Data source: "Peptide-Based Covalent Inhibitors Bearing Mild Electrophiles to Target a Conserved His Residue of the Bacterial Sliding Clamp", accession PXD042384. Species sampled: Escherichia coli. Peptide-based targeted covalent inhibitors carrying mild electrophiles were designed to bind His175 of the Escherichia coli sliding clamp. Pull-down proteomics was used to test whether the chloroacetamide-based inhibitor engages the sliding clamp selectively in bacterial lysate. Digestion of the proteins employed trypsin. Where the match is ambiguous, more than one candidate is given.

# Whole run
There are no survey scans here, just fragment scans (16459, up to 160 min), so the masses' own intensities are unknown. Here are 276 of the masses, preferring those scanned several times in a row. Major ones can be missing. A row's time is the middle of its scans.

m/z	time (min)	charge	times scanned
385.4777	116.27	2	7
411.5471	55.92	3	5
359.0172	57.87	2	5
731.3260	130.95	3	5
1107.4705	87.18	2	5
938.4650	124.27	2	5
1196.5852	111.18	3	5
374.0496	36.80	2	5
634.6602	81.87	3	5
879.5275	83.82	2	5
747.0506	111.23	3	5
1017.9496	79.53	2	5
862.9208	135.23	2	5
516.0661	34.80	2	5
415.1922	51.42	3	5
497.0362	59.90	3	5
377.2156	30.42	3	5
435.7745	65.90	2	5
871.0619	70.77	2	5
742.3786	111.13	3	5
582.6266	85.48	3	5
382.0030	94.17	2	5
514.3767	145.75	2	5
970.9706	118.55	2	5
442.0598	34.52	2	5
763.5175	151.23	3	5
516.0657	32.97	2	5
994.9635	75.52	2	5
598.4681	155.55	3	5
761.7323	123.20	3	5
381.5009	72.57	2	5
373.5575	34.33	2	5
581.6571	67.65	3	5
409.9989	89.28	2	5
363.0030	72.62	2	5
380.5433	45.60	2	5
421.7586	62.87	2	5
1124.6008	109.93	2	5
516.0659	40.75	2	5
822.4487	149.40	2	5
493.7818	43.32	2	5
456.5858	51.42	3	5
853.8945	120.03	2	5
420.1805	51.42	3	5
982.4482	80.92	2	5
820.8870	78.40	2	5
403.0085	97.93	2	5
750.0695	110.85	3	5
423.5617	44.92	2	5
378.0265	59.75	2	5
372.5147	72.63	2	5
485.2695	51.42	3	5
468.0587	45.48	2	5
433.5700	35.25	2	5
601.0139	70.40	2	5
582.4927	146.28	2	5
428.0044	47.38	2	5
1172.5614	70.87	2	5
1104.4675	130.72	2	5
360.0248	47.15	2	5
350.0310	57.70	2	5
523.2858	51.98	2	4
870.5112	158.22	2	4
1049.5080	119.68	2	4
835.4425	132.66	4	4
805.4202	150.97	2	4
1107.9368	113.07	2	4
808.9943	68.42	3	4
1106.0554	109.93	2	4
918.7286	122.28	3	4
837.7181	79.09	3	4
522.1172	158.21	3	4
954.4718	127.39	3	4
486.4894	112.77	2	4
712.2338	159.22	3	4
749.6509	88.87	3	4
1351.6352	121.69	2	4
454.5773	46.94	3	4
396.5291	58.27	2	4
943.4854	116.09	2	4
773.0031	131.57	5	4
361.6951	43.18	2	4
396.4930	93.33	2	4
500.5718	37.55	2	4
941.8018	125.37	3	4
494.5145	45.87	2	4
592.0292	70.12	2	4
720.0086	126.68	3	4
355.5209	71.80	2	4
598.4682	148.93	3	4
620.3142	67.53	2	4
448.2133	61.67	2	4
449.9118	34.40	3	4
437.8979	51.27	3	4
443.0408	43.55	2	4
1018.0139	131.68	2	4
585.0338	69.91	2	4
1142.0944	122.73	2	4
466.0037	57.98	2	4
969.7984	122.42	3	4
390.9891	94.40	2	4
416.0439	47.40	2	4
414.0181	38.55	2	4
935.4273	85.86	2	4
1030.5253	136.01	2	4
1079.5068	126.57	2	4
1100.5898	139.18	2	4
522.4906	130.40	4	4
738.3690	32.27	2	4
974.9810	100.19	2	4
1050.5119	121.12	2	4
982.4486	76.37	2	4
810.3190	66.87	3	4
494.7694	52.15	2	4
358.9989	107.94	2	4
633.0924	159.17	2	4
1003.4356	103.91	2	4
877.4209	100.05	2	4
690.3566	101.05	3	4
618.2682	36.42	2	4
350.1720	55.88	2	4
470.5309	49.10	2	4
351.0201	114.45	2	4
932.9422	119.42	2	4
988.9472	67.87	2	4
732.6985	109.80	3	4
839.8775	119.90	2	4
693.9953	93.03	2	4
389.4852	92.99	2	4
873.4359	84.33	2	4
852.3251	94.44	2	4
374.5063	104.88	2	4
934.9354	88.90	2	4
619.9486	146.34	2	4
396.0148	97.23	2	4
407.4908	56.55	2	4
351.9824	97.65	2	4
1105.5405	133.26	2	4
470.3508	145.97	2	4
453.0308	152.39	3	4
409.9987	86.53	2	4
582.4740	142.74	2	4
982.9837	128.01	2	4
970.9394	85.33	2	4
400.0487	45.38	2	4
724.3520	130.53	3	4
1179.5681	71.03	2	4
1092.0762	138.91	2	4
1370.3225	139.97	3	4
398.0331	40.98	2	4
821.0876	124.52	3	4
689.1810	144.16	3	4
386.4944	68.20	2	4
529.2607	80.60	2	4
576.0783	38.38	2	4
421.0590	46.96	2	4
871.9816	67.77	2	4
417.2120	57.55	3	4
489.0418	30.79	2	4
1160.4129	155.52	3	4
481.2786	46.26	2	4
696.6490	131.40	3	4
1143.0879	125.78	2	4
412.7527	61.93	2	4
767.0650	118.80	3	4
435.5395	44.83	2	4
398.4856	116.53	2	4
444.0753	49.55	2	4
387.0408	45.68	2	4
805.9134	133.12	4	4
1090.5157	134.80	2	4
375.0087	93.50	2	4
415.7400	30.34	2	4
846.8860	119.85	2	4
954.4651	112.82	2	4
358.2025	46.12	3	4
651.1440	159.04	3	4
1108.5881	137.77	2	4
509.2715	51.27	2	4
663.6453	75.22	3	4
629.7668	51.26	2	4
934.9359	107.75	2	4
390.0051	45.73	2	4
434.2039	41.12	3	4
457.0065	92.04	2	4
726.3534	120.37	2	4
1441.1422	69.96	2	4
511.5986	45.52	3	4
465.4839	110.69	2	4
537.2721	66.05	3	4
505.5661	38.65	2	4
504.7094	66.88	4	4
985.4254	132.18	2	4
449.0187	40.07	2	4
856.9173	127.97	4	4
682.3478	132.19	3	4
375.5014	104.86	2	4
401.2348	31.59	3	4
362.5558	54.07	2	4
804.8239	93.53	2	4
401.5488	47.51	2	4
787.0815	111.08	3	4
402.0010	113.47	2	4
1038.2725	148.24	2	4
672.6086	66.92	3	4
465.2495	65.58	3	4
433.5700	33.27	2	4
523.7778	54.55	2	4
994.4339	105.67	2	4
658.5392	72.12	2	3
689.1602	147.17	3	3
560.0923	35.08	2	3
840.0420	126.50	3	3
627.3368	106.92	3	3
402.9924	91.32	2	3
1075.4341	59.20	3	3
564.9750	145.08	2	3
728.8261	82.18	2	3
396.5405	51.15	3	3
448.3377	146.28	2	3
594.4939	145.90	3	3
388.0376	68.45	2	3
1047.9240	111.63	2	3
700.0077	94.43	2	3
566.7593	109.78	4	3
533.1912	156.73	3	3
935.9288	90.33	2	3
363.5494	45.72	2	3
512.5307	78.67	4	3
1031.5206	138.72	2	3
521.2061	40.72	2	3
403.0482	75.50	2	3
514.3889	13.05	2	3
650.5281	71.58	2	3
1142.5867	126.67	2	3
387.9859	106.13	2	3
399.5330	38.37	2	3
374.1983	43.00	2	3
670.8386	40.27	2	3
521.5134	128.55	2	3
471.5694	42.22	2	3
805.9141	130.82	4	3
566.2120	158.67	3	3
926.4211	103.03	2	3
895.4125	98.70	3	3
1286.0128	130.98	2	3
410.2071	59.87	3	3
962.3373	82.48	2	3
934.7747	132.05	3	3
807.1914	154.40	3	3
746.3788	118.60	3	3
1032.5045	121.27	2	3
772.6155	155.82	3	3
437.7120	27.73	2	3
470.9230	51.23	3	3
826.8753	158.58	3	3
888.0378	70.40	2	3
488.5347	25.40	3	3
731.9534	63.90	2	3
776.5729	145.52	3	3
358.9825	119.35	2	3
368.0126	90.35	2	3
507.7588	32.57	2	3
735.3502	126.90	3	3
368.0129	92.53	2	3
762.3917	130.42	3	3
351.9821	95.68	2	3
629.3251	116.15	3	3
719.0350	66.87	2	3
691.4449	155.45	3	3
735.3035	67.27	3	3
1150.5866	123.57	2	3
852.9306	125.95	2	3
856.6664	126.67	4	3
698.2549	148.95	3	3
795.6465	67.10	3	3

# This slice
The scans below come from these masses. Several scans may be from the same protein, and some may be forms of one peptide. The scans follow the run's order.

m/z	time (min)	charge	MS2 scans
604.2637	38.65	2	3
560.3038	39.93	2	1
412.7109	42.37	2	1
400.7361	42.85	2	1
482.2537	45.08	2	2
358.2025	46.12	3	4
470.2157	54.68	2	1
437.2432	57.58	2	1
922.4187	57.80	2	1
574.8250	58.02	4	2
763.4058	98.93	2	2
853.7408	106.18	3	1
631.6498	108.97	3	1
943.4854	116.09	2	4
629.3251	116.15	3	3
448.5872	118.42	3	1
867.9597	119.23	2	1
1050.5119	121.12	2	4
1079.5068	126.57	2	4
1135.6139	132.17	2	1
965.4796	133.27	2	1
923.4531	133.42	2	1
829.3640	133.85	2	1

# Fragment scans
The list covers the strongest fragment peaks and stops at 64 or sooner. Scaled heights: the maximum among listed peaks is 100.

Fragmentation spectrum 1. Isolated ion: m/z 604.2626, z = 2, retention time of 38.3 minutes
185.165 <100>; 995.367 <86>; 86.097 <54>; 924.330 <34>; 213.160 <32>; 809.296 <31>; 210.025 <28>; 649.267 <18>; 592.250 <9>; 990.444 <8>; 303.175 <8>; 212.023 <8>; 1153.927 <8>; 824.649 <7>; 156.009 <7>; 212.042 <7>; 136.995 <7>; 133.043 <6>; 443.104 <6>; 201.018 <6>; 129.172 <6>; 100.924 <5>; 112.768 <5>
Ion assignments: [(303.175, "y3"), (592.250, "y5"), (649.267, "y6"), (809.296, "y7"), (924.330, "y8"), (995.367, "y9"), (213.160, "b2"), (185.165, "a2"), (86.097, "immonium L/I"), (133.043, "immonium C(cam)")]
Top candidate: VIADC[Carbamidomethyl]GC[Carbamidomethyl]EGRA, probability 0.99

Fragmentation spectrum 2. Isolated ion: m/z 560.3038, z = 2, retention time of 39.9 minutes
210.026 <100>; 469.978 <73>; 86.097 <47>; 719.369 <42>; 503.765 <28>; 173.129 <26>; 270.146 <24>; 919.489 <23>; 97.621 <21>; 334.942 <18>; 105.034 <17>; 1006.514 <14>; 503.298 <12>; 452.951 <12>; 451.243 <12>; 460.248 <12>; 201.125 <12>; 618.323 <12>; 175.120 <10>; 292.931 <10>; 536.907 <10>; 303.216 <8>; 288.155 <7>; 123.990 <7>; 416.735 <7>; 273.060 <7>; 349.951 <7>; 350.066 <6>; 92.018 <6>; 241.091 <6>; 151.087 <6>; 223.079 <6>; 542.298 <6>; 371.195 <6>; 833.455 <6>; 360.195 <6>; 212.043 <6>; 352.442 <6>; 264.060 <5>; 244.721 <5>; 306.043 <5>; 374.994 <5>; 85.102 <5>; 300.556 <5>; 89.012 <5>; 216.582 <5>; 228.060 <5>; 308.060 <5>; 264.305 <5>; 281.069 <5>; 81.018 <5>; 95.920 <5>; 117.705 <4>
Ion assignments: [(175.120, "y1"), (303.216, "y2"), (503.298, "y4"), (618.323, "y5"), (719.369, "y6"), (360.195, "y6(2+)"), (416.735, "y7(2+)"), (919.489, "y8"), (460.248, "y8(2+)"), (1006.514, "y9"), (503.765, "y9(2+)"), (201.125, "b2"), (288.155, "b3"), (451.243, "y8-18(2+)"), (270.146, "b3-18"), (173.129, "a2"), (86.097, "immonium L/I")]
Top candidate: LSSLTDAEKR, probability 0.99

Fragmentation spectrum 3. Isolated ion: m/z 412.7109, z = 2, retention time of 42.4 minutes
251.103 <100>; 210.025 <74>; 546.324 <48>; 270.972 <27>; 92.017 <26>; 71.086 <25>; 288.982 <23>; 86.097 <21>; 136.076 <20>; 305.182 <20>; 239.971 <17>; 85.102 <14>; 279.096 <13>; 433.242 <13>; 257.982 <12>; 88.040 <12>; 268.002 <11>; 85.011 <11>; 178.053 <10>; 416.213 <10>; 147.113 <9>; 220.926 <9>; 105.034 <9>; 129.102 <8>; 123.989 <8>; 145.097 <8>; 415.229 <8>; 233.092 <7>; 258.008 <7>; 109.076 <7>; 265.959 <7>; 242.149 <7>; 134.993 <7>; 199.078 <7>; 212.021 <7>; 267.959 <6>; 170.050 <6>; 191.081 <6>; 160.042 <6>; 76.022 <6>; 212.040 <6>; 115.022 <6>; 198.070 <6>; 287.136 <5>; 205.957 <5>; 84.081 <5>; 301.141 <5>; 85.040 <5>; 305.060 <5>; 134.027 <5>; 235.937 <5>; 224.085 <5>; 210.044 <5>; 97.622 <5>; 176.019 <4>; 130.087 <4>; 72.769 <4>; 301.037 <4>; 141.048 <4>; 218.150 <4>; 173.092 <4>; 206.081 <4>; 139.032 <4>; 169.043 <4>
Ion assignments: [(147.113, "y1"), (218.150, "y2"), (305.182, "y3"), (433.242, "y4"), (546.324, "y5"), (279.096, "b2"), (129.102, "y1-18"), (130.087, "y1-17"), (415.229, "y4-18"), (416.213, "y4-17"), (88.040, "a1"), (251.103, "a2"), (287.136, "internal QSA"), (84.081, "immonium K-17"), (86.097, "immonium L/I"), (136.076, "immonium Y")]
Top candidate: DYLQSAK, probability 0.99

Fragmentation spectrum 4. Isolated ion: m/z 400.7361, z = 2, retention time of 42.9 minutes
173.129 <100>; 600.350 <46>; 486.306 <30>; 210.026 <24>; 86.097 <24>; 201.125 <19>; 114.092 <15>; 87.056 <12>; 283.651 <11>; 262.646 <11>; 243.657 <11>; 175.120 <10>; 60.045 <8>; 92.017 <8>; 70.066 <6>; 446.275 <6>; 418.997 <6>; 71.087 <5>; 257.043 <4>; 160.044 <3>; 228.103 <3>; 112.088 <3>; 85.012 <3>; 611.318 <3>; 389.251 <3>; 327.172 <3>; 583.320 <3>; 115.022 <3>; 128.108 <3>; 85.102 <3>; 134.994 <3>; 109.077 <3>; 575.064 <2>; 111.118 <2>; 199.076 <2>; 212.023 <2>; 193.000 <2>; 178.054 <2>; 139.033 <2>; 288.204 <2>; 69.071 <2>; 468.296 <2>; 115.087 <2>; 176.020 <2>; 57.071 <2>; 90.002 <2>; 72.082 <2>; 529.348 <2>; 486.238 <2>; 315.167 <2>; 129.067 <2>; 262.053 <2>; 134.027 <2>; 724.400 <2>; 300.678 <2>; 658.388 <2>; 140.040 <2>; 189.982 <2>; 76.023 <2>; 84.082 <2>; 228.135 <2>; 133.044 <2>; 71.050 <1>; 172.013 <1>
Ion assignments: [(175.120, "y1"), (288.204, "y2"), (389.251, "y3"), (486.306, "y4"), (243.657, "y4(2+)"), (600.350, "y5"), (300.678, "y5(2+)"), (201.125, "b2"), (315.167, "b3"), (468.296, "y4-18"), (583.320, "y5-17"), (60.045, "a1"), (173.129, "a2"), (228.135, "internal IN"), (70.066, "immonium P"), (86.097, "immonium L/I"), (87.056, "immonium N"), (112.088, "immonium R-17")]
Top candidate: SINPTIR, probability 0.95

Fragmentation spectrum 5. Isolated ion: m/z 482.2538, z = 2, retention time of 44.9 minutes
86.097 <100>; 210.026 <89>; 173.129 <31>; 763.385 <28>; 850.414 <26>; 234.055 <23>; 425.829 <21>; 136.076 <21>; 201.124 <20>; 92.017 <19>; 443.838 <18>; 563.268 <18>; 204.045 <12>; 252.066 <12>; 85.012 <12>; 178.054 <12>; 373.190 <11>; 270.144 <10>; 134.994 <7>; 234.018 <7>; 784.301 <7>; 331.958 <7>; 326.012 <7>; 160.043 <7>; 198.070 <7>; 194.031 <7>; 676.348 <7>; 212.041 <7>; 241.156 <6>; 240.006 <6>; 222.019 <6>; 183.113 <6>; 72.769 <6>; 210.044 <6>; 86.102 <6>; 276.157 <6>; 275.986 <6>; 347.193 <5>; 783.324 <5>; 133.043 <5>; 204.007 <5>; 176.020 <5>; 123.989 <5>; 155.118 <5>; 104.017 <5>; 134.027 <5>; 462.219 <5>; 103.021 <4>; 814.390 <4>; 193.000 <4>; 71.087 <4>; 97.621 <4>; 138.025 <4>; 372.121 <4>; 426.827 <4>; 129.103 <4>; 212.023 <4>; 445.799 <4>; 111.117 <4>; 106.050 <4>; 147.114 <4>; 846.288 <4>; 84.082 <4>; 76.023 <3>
Relative to scan 2, the neutral mass is about 156.10 Da lighter. The peaks in common include scan 2's b2. Moved by the same mass: that scan's y2 to 147.114 (y1 here), y4 to 347.193 (y3 here), y5 to 462.219 (y4 here), y6 to 563.268 (y5 here), y8 to 763.385 (y7 here).
Ion assignments: [(147.114, "y1"), (276.157, "y2"), (347.193, "y3"), (462.219, "y4"), (563.268, "y5"), (676.348, "y6"), (763.385, "y7"), (850.414, "y8"), (201.124, "b2"), (129.103, "y1-18"), (373.190, "y7-18(2+)"), (183.113, "b2-18"), (270.144, "b3-18"), (173.129, "a2"), (84.082, "immonium K-17"), (86.097, "immonium L/I")]
Top candidate: LSSLTDAEK, probability 0.99

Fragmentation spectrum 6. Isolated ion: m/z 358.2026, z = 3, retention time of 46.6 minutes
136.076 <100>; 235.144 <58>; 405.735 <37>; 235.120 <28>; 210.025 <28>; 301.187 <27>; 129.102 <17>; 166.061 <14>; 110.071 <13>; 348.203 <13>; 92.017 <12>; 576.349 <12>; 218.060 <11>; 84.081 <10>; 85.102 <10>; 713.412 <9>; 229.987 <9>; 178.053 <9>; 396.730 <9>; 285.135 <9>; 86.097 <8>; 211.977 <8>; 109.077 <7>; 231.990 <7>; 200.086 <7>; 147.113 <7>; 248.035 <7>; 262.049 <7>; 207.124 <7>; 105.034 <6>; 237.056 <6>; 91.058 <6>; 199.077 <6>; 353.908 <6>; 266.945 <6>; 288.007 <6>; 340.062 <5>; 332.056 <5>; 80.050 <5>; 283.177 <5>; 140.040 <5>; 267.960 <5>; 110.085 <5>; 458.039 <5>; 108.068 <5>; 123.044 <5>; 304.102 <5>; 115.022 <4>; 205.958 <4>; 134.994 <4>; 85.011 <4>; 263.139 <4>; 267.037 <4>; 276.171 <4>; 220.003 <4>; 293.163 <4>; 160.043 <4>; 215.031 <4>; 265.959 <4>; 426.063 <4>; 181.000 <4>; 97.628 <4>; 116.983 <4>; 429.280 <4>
Ion assignments: [(147.113, "y1"), (301.187, "y3"), (429.280, "y4"), (576.349, "y5"), (713.412, "y6"), (405.735, "y7(2+)"), (263.139, "b2"), (129.102, "y1-18"), (283.177, "y3-18"), (235.144, "a2"), (207.124, "internal PH-28"), (235.120, "internal PH"), (276.171, "internal FK"), (285.135, "internal HF"), (84.081, "immonium K-17"), (110.071, "immonium H"), (136.076, "immonium Y")]
Top candidate: YVPHFKPGK, probability 0.99

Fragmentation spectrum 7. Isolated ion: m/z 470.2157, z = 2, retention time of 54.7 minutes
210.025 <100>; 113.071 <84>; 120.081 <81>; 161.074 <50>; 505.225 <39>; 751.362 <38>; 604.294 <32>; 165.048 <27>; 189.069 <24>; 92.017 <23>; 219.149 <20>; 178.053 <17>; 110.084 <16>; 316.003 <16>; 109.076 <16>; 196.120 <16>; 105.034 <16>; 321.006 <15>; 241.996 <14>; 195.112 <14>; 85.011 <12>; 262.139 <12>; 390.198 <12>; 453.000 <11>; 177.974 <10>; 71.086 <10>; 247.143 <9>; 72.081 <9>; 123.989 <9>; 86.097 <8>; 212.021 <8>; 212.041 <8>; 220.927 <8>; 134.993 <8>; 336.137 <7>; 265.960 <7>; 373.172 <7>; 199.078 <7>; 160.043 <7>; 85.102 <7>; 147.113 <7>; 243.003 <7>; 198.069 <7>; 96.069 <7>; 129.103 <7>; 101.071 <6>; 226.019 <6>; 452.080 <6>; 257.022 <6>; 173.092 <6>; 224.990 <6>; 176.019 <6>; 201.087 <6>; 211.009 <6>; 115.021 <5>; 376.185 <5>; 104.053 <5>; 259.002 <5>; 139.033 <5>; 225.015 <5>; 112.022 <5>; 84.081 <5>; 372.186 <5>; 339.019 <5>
Ion assignments: [(147.113, "y1"), (262.139, "y2"), (390.198, "y3"), (505.225, "y4"), (604.294, "y5"), (751.362, "y6"), (376.185, "y6(2+)"), (189.069, "b2"), (336.137, "b3"), (129.103, "y1-18"), (372.186, "y3-18"), (373.172, "y3-17"), (161.074, "a2"), (72.081, "immonium V"), (84.081, "immonium K-17"), (101.071, "immonium Q"), (104.053, "immonium M"), (120.081, "immonium F")]
Top candidate: GMFVDQDK, probability 0.99

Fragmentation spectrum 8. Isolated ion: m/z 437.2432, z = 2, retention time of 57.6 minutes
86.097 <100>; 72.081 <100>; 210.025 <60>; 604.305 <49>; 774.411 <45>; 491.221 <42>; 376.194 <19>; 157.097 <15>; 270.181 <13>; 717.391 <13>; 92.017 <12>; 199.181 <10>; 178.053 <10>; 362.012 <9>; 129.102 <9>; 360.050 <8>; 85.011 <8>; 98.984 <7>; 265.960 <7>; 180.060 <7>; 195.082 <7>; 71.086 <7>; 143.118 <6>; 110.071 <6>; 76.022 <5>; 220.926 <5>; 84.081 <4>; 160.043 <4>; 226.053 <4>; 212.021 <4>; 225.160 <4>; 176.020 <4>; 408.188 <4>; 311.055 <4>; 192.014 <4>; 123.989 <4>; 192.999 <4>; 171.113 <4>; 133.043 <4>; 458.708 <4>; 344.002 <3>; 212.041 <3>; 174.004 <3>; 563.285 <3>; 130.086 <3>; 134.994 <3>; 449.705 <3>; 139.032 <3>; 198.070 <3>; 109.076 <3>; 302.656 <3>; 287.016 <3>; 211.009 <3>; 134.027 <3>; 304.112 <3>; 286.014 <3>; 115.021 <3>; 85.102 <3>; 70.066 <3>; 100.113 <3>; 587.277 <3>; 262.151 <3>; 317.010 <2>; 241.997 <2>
Ion assignments: [(262.151, "y2"), (376.194, "y3"), (491.221, "y4"), (604.305, "y5"), (302.656, "y5(2+)"), (717.391, "y6"), (774.411, "y7"), (157.097, "b2"), (270.181, "b3"), (587.277, "y5-17"), (129.102, "a2"), (143.118, "internal GL-28"), (171.113, "internal GL"), (72.081, "immonium V"), (86.097, "immonium L/I")]
Top candidate: VGLLDNSR, probability 0.99

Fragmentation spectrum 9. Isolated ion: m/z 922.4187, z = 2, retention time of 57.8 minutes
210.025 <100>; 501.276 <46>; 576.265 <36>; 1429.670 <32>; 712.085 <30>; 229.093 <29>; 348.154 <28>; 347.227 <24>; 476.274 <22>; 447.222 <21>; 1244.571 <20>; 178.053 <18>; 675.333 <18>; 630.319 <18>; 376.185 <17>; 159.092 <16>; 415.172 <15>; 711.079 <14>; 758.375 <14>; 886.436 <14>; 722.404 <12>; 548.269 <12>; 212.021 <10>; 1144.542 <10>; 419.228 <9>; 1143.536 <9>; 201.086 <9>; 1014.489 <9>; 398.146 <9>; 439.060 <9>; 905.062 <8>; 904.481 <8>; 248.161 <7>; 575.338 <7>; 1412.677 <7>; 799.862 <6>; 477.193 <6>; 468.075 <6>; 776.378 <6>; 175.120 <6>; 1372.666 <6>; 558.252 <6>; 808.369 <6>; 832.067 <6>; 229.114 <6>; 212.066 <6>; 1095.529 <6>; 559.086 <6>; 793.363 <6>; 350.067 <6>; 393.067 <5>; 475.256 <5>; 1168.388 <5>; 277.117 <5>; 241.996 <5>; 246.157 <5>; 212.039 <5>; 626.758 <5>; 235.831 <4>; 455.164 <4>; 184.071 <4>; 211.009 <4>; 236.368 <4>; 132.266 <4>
Ion assignments: [(175.120, "y1"), (246.157, "y2"), (501.276, "y5"), (630.319, "y6"), (758.375, "y7"), (886.436, "y8"), (1014.489, "y9"), (1143.536, "y10"), (1244.571, "y11"), (1372.666, "y12"), (1429.670, "y13"), (808.369, "y14(2+)"), (229.093, "b2"), (415.172, "b3"), (799.862, "y14-17(2+)"), (212.066, "b2-17"), (398.146, "b3-17"), (455.164, "b4-17"), (159.092, "immonium W"), (1144.542, "y10 isotope")]
Top candidate: NNWGQTEQQQEPSAAR, probability 0.99

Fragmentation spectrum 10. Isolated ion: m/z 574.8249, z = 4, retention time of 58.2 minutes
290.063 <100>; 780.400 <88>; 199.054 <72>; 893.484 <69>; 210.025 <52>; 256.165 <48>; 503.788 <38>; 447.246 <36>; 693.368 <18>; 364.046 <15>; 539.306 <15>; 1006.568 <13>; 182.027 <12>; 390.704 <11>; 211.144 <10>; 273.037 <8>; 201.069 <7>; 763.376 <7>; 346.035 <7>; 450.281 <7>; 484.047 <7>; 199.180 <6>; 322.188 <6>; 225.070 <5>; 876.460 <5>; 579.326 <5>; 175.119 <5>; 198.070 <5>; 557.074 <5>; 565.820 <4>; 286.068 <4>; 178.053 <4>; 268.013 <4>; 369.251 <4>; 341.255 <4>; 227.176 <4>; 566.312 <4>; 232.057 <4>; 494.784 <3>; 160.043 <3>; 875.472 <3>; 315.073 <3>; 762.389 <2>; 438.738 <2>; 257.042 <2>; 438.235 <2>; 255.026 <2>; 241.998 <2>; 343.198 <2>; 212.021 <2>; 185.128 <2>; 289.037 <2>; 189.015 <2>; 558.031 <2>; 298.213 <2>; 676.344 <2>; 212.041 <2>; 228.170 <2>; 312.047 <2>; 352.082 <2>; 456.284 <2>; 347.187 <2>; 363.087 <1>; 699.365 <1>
Ion assignments: nothing assigned
Top candidate: unidentified

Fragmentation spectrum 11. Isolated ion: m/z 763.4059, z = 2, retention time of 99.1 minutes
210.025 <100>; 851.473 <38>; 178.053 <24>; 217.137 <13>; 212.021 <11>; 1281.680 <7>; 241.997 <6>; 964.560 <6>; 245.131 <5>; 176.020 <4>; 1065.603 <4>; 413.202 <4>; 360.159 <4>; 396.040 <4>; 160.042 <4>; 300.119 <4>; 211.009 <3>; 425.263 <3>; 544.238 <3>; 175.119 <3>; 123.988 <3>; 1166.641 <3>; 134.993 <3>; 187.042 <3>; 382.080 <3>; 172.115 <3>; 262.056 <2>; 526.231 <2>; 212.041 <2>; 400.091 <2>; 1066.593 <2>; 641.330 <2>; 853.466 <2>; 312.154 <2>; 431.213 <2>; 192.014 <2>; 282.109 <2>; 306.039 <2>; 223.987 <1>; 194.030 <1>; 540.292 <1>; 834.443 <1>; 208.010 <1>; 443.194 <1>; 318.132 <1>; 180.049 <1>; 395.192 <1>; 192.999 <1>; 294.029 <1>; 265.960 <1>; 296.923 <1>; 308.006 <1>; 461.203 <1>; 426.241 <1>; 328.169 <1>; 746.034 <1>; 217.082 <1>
Ion assignments: [(175.119, "y1"), (425.263, "y3"), (540.292, "y4"), (641.330, "y5"), (851.473, "y7"), (426.241, "y7(2+)"), (964.560, "y8"), (1065.603, "y9"), (1166.641, "y10"), (1281.680, "y11"), (245.131, "b2"), (360.159, "b3"), (461.203, "b4"), (834.443, "y7-17"), (443.194, "b4-18"), (544.238, "b5-18"), (217.137, "a2"), (300.119, "internal DTT-18"), (318.132, "internal DTT"), (431.213, "internal IDTT")]
Top candidate: MIDTTLPLTDIHR, probability 0.99

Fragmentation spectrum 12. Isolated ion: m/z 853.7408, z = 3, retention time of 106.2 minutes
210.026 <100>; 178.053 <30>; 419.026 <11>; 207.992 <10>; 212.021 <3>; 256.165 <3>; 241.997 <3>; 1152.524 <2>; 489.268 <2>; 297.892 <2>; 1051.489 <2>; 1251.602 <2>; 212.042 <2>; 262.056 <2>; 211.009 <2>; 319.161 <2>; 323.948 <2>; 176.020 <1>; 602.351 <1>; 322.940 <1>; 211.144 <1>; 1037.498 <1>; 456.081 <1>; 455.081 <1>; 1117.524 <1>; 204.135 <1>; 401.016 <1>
Ion assignments: [(204.135, "y2"), (319.161, "y3"), (489.268, "y5"), (602.351, "y6"), (1051.489, "y10"), (1251.602, "y12"), (256.165, "b3"), (1152.524, "b12")]
Top candidate: GVVAC[Carbamidomethyl]SAGNHAQGVSLSC[Carbamidomethyl]AMLGIDGK, probability 0.90

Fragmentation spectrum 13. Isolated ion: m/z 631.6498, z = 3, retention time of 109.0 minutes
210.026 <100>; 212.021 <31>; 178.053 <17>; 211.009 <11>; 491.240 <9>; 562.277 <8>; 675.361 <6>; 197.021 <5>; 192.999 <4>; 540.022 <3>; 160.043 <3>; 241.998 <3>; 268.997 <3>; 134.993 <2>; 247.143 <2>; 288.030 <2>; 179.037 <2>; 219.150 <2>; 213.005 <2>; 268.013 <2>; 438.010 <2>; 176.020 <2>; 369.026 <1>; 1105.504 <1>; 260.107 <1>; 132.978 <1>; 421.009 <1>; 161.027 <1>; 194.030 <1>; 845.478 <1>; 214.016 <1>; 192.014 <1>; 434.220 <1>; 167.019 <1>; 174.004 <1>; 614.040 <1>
Ion assignments: [(434.220, "y4"), (491.240, "y5"), (562.277, "y6"), (675.361, "y7"), (845.478, "y9"), (247.143, "b2"), (1105.504, "b11"), (219.150, "a2")]
Top candidate: VFMQPASEGTGIIAGGAMR, probability 0.90

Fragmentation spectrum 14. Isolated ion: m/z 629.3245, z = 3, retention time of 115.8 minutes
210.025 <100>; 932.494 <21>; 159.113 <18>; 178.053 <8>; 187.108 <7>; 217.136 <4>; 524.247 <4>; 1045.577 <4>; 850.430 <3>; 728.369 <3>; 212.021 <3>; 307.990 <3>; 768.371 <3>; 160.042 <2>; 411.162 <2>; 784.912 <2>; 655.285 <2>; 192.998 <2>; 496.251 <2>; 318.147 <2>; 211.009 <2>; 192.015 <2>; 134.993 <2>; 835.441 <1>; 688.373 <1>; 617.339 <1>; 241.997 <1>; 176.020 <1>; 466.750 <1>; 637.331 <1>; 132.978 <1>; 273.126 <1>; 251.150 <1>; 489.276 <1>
Ion assignments: [(489.276, "y4"), (617.339, "y5"), (688.373, "y6"), (835.441, "y7"), (932.494, "y8"), (466.750, "y8(2+)"), (1045.577, "y9"), (728.369, "y13(2+)"), (784.912, "y14(2+)"), (850.430, "y15(2+)"), (187.108, "b2"), (318.147, "b3"), (159.113, "a2"), (411.162, "internal DASH")]
Top candidate: SVMIDASHLPFAQNISR, probability 0.99

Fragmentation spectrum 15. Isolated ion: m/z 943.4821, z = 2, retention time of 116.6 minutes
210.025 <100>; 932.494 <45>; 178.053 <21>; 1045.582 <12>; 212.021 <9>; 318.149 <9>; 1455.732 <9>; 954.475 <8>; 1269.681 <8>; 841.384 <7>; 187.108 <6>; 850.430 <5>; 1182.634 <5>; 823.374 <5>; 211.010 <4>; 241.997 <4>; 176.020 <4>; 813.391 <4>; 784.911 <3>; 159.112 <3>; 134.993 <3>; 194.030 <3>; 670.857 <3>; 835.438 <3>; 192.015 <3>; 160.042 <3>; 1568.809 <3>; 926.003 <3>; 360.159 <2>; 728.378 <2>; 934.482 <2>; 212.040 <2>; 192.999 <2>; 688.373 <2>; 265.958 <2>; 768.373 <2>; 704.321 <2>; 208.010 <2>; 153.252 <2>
The same neutral mass as scan 14, at another charge. Recurring here: that scan's b3, y6, y7, y8, y9, y13(2+), y14(2+) and y15(2+).
Ion assignments: [(688.373, "y6"), (835.438, "y7"), (932.494, "y8"), (1045.582, "y9"), (1182.634, "y10"), (1269.681, "y11"), (670.857, "y12(2+)"), (1455.732, "y13"), (728.378, "y13(2+)"), (1568.809, "y14"), (784.911, "y14(2+)"), (850.430, "y15(2+)"), (187.108, "b2"), (318.149, "b3"), (704.321, "b7"), (841.384, "b8"), (954.475, "b9"), (823.374, "b8-18"), (159.112, "a2"), (813.391, "a8"), (934.482, "p-18(2+)"), (360.159, "internal MID")]
Top candidate: SVMIDASHLPFAQNISR, probability 0.99

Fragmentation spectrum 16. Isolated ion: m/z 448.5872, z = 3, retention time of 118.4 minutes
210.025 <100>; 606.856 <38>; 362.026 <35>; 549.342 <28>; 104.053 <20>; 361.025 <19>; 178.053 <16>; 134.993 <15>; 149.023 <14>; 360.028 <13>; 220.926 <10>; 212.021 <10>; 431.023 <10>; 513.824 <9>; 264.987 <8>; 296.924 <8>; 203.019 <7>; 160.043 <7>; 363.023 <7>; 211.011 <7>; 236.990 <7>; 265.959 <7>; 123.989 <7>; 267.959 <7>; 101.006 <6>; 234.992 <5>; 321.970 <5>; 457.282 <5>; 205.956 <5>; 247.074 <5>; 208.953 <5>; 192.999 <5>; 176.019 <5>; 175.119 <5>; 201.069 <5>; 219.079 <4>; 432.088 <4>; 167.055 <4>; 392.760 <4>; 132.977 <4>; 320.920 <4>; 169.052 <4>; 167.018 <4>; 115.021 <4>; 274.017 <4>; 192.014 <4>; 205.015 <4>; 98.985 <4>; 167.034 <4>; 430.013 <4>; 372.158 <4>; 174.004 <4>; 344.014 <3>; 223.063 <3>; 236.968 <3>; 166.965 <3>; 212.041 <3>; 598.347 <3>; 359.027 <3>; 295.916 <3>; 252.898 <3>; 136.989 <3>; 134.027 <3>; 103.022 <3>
Ion assignments: [(175.119, "y1"), (392.760, "y6(2+)"), (457.282, "y7(2+)"), (513.824, "y8(2+)"), (549.342, "y9(2+)"), (606.856, "y10(2+)"), (247.074, "b2"), (598.347, "y10-17(2+)"), (219.079, "a2"), (104.053, "immonium M")]
Top candidate: MDALELLINRR, probability 0.99

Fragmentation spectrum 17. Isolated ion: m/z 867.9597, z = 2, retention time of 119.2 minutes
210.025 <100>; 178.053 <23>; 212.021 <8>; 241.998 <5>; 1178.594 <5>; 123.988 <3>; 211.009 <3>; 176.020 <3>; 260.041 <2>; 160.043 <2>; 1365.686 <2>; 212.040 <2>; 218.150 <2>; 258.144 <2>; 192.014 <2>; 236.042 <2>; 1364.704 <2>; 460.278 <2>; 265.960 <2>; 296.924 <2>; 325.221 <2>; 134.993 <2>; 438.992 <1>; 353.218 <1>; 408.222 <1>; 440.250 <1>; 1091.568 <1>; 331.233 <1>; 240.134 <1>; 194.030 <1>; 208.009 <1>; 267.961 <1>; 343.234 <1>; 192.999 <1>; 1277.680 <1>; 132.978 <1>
Ion assignments: [(218.150, "y2"), (331.233, "y3"), (460.278, "y4"), (1091.568, "y9"), (1178.594, "y10"), (1277.680, "y11"), (1364.704, "y12"), (258.144, "b3"), (240.134, "b3-18"), (353.218, "b4-18"), (440.250, "b5-18")]
Top candidate: VGTLSVSQMQMIEIAK, probability 0.90

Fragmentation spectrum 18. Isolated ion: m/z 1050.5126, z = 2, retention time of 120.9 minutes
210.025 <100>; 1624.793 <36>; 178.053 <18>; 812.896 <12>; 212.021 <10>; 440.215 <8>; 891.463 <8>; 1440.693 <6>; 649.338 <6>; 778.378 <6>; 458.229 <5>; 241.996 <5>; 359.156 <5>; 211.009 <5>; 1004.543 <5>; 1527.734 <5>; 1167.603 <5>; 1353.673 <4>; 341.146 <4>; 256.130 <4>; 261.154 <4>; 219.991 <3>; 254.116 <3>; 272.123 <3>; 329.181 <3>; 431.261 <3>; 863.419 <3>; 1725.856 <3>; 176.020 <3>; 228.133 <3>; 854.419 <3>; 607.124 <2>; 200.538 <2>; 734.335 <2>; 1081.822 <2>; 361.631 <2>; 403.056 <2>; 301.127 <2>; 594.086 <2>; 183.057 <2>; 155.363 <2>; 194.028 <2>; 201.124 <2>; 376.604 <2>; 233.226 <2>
Ion assignments: [(261.154, "y2"), (431.261, "y4"), (649.338, "y6"), (778.378, "y7"), (891.463, "y8"), (1004.543, "y9"), (1167.603, "y10"), (1353.673, "y12"), (1440.693, "y13"), (1527.734, "y14"), (1624.793, "y15"), (812.896, "y15(2+)"), (1725.856, "y16"), (863.419, "y16(2+)"), (854.419, "y16-18(2+)"), (256.130, "b3-18"), (458.229, "b5-18"), (254.116, "internal PSS-18"), (272.123, "internal PSS")]
Top candidate: VSSTTPSSGEYLLEMSGINK, probability 0.99

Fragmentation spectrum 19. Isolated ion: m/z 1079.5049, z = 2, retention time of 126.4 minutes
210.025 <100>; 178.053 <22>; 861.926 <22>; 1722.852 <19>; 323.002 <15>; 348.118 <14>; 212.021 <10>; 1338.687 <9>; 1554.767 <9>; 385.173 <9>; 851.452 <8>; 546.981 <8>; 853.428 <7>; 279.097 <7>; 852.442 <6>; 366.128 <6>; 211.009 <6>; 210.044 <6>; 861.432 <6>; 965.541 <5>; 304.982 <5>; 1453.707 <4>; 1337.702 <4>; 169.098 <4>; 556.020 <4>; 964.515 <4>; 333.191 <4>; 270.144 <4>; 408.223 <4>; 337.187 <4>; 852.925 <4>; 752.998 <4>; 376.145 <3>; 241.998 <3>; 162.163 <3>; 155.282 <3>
Ion assignments: nothing assigned
Top candidate: none found

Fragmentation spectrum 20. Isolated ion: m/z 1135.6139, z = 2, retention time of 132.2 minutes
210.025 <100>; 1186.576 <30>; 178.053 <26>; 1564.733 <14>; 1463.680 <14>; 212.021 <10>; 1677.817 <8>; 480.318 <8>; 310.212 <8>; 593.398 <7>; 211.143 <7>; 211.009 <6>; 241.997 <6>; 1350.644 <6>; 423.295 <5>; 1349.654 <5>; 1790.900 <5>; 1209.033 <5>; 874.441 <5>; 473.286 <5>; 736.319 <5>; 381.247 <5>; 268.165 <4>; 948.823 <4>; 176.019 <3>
Ion assignments: [(473.286, "y4"), (874.441, "y8"), (1186.576, "y11"), (1349.654, "y12"), (1463.680, "y13"), (1564.733, "y14"), (1677.817, "y15"), (1790.900, "y16"), (268.165, "b3"), (381.247, "b4"), (480.318, "b5"), (593.398, "b6"), (310.212, "internal PLV"), (423.295, "internal LPLV")]
Top candidate: GLPLVLLTNYPSQTGQDLANR, probability 0.99

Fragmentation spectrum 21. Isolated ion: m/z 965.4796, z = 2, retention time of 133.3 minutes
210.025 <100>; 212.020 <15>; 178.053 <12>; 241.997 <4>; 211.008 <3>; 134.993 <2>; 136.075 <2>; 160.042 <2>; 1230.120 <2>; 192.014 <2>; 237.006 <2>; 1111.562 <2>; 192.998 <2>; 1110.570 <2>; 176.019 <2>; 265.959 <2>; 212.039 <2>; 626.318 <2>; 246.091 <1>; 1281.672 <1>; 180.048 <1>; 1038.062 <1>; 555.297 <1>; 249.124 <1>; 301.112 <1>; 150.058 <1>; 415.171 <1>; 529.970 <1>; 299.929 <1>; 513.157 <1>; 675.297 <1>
Ion assignments: [(555.297, "y6"), (626.318, "y7"), (1111.562, "y12"), (1281.672, "y14"), (249.124, "a2")]
Top candidate: EFAEATGIDSLAVAIGTAHG, probability 0.60 or something unlisted, probability 0.40

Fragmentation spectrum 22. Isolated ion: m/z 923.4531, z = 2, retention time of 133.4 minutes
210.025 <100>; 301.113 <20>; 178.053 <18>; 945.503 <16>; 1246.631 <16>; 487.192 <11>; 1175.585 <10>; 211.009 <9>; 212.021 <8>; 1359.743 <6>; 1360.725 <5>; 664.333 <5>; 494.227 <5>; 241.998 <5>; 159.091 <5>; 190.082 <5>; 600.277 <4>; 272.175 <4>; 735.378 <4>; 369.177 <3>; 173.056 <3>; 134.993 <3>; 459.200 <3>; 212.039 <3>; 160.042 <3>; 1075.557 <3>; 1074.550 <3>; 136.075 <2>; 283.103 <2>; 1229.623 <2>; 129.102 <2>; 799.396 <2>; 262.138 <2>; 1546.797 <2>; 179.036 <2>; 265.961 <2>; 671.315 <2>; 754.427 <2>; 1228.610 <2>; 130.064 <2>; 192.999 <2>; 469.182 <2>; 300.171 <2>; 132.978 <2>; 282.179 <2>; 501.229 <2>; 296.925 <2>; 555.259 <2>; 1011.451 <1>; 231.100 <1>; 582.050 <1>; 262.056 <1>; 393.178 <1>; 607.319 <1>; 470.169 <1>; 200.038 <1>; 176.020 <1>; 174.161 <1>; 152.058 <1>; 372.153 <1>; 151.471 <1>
Ion assignments: [(262.138, "y2"), (393.178, "y3"), (494.227, "y4"), (607.319, "y5"), (664.333, "y6"), (735.378, "y7"), (945.503, "y9"), (1074.550, "y10"), (1175.585, "y11"), (1246.631, "y12"), (173.056, "b2"), (301.113, "b3"), (487.192, "b4"), (600.277, "b5"), (671.315, "b6"), (129.102, "y1-18"), (1228.610, "y12-18"), (1229.623, "y12-17"), (283.103, "b3-18"), (469.182, "b4-18"), (470.169, "b4-17"), (459.200, "a4"), (282.179, "internal PLA"), (159.091, "immonium W"), (1075.557, "y10 isotope")]
Top candidate: DGQWIATEPLAGLTMDK, probability 0.99

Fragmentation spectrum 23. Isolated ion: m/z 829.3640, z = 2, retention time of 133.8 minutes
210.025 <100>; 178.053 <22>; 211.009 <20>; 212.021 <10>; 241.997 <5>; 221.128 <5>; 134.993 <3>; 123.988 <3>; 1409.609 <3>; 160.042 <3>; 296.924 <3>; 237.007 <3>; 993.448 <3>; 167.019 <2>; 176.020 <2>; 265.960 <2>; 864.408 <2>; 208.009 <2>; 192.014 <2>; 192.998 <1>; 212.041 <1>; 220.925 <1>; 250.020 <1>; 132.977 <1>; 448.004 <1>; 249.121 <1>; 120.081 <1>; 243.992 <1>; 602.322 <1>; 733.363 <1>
Ion assignments: [(602.322, "y5"), (733.363, "y6"), (864.408, "y7"), (993.448, "y8"), (1409.609, "y12"), (249.121, "b2"), (221.128, "a2"), (120.081, "immonium F")]
Top candidate: TFSDDVEMMLEANR, probability 0.90

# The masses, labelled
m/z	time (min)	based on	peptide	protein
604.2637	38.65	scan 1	VIADC[Carbamidomethyl]GC[Carbamidomethyl]EGRA	gatY
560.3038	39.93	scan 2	LSSLTDAEKR	tdcB
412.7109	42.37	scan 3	DYLQSAK	gatY
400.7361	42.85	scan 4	SINPTIR	tdcB
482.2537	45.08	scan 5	LSSLTDAEK	tdcB
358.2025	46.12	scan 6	YVPHFKPGK	ihfB
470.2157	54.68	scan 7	GMFVDQDK	mglA
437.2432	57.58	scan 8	VGLLDNSR	mglA
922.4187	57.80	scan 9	NNWGQTEQQQEPSAAR	hslU
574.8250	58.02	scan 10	unknown	-
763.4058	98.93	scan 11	MIDTTLPLTDIHR	add
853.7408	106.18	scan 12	GVVAC[Carbamidomethyl]SAGNHAQGVSLSC[Carbamidomethyl]AMLGIDGK	tdcB
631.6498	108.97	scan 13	VFMQPASEGTGIIAGGAMR	rpsE
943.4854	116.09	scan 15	SVMIDASHLPFAQNISR	gatY
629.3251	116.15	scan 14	SVMIDASHLPFAQNISR	gatY
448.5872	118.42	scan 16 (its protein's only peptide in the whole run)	MDALELLINRR	ydjA (rests on one peptide)
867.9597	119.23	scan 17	VGTLSVSQMQMIEIAK	mglA
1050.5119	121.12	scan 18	VSSTTPSSGEYLLEMSGINK	mglA
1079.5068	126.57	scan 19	unknown	-
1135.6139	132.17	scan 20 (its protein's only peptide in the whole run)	GLPLVLLTNYPSQTGQDLANR	nagD (rests on one peptide)
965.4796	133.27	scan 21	EFAEATGIDSLAVAIGTAHG (uncertain)	gatY, if the peptide is right
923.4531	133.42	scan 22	DGQWIATEPLAGLTMDK	mglA
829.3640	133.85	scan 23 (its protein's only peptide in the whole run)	TFSDDVEMMLEANR	argG (rests on one peptide)

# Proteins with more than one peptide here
- Scans 1, 3, 14 and 15: 3 peptides of D-tagatose-1,6-bisphosphate aldolase subunit GatY (gatY, Q8X4R2). These scans cover residues 100-116, 258-264 and 274-284 of its 284 residues. Scan 21 may belong here too.
- Scans 2, 4, 5 and 12: 4 peptides of L-threonine dehydratase catabolic TdcB (tdcB, P0AGF8). These scans cover residues 66-75, 77-102 and 198-204 of its 329 residues.
- Scans 7, 8, 17, 18 and 22: 5 peptides of Galactose/methyl galactoside import ATP-binding protein MglA (mglA, Q8X5D9). These scans cover residues 2-21, 118-125, 147-162, 224-240 and 374-381 of its 506 residues.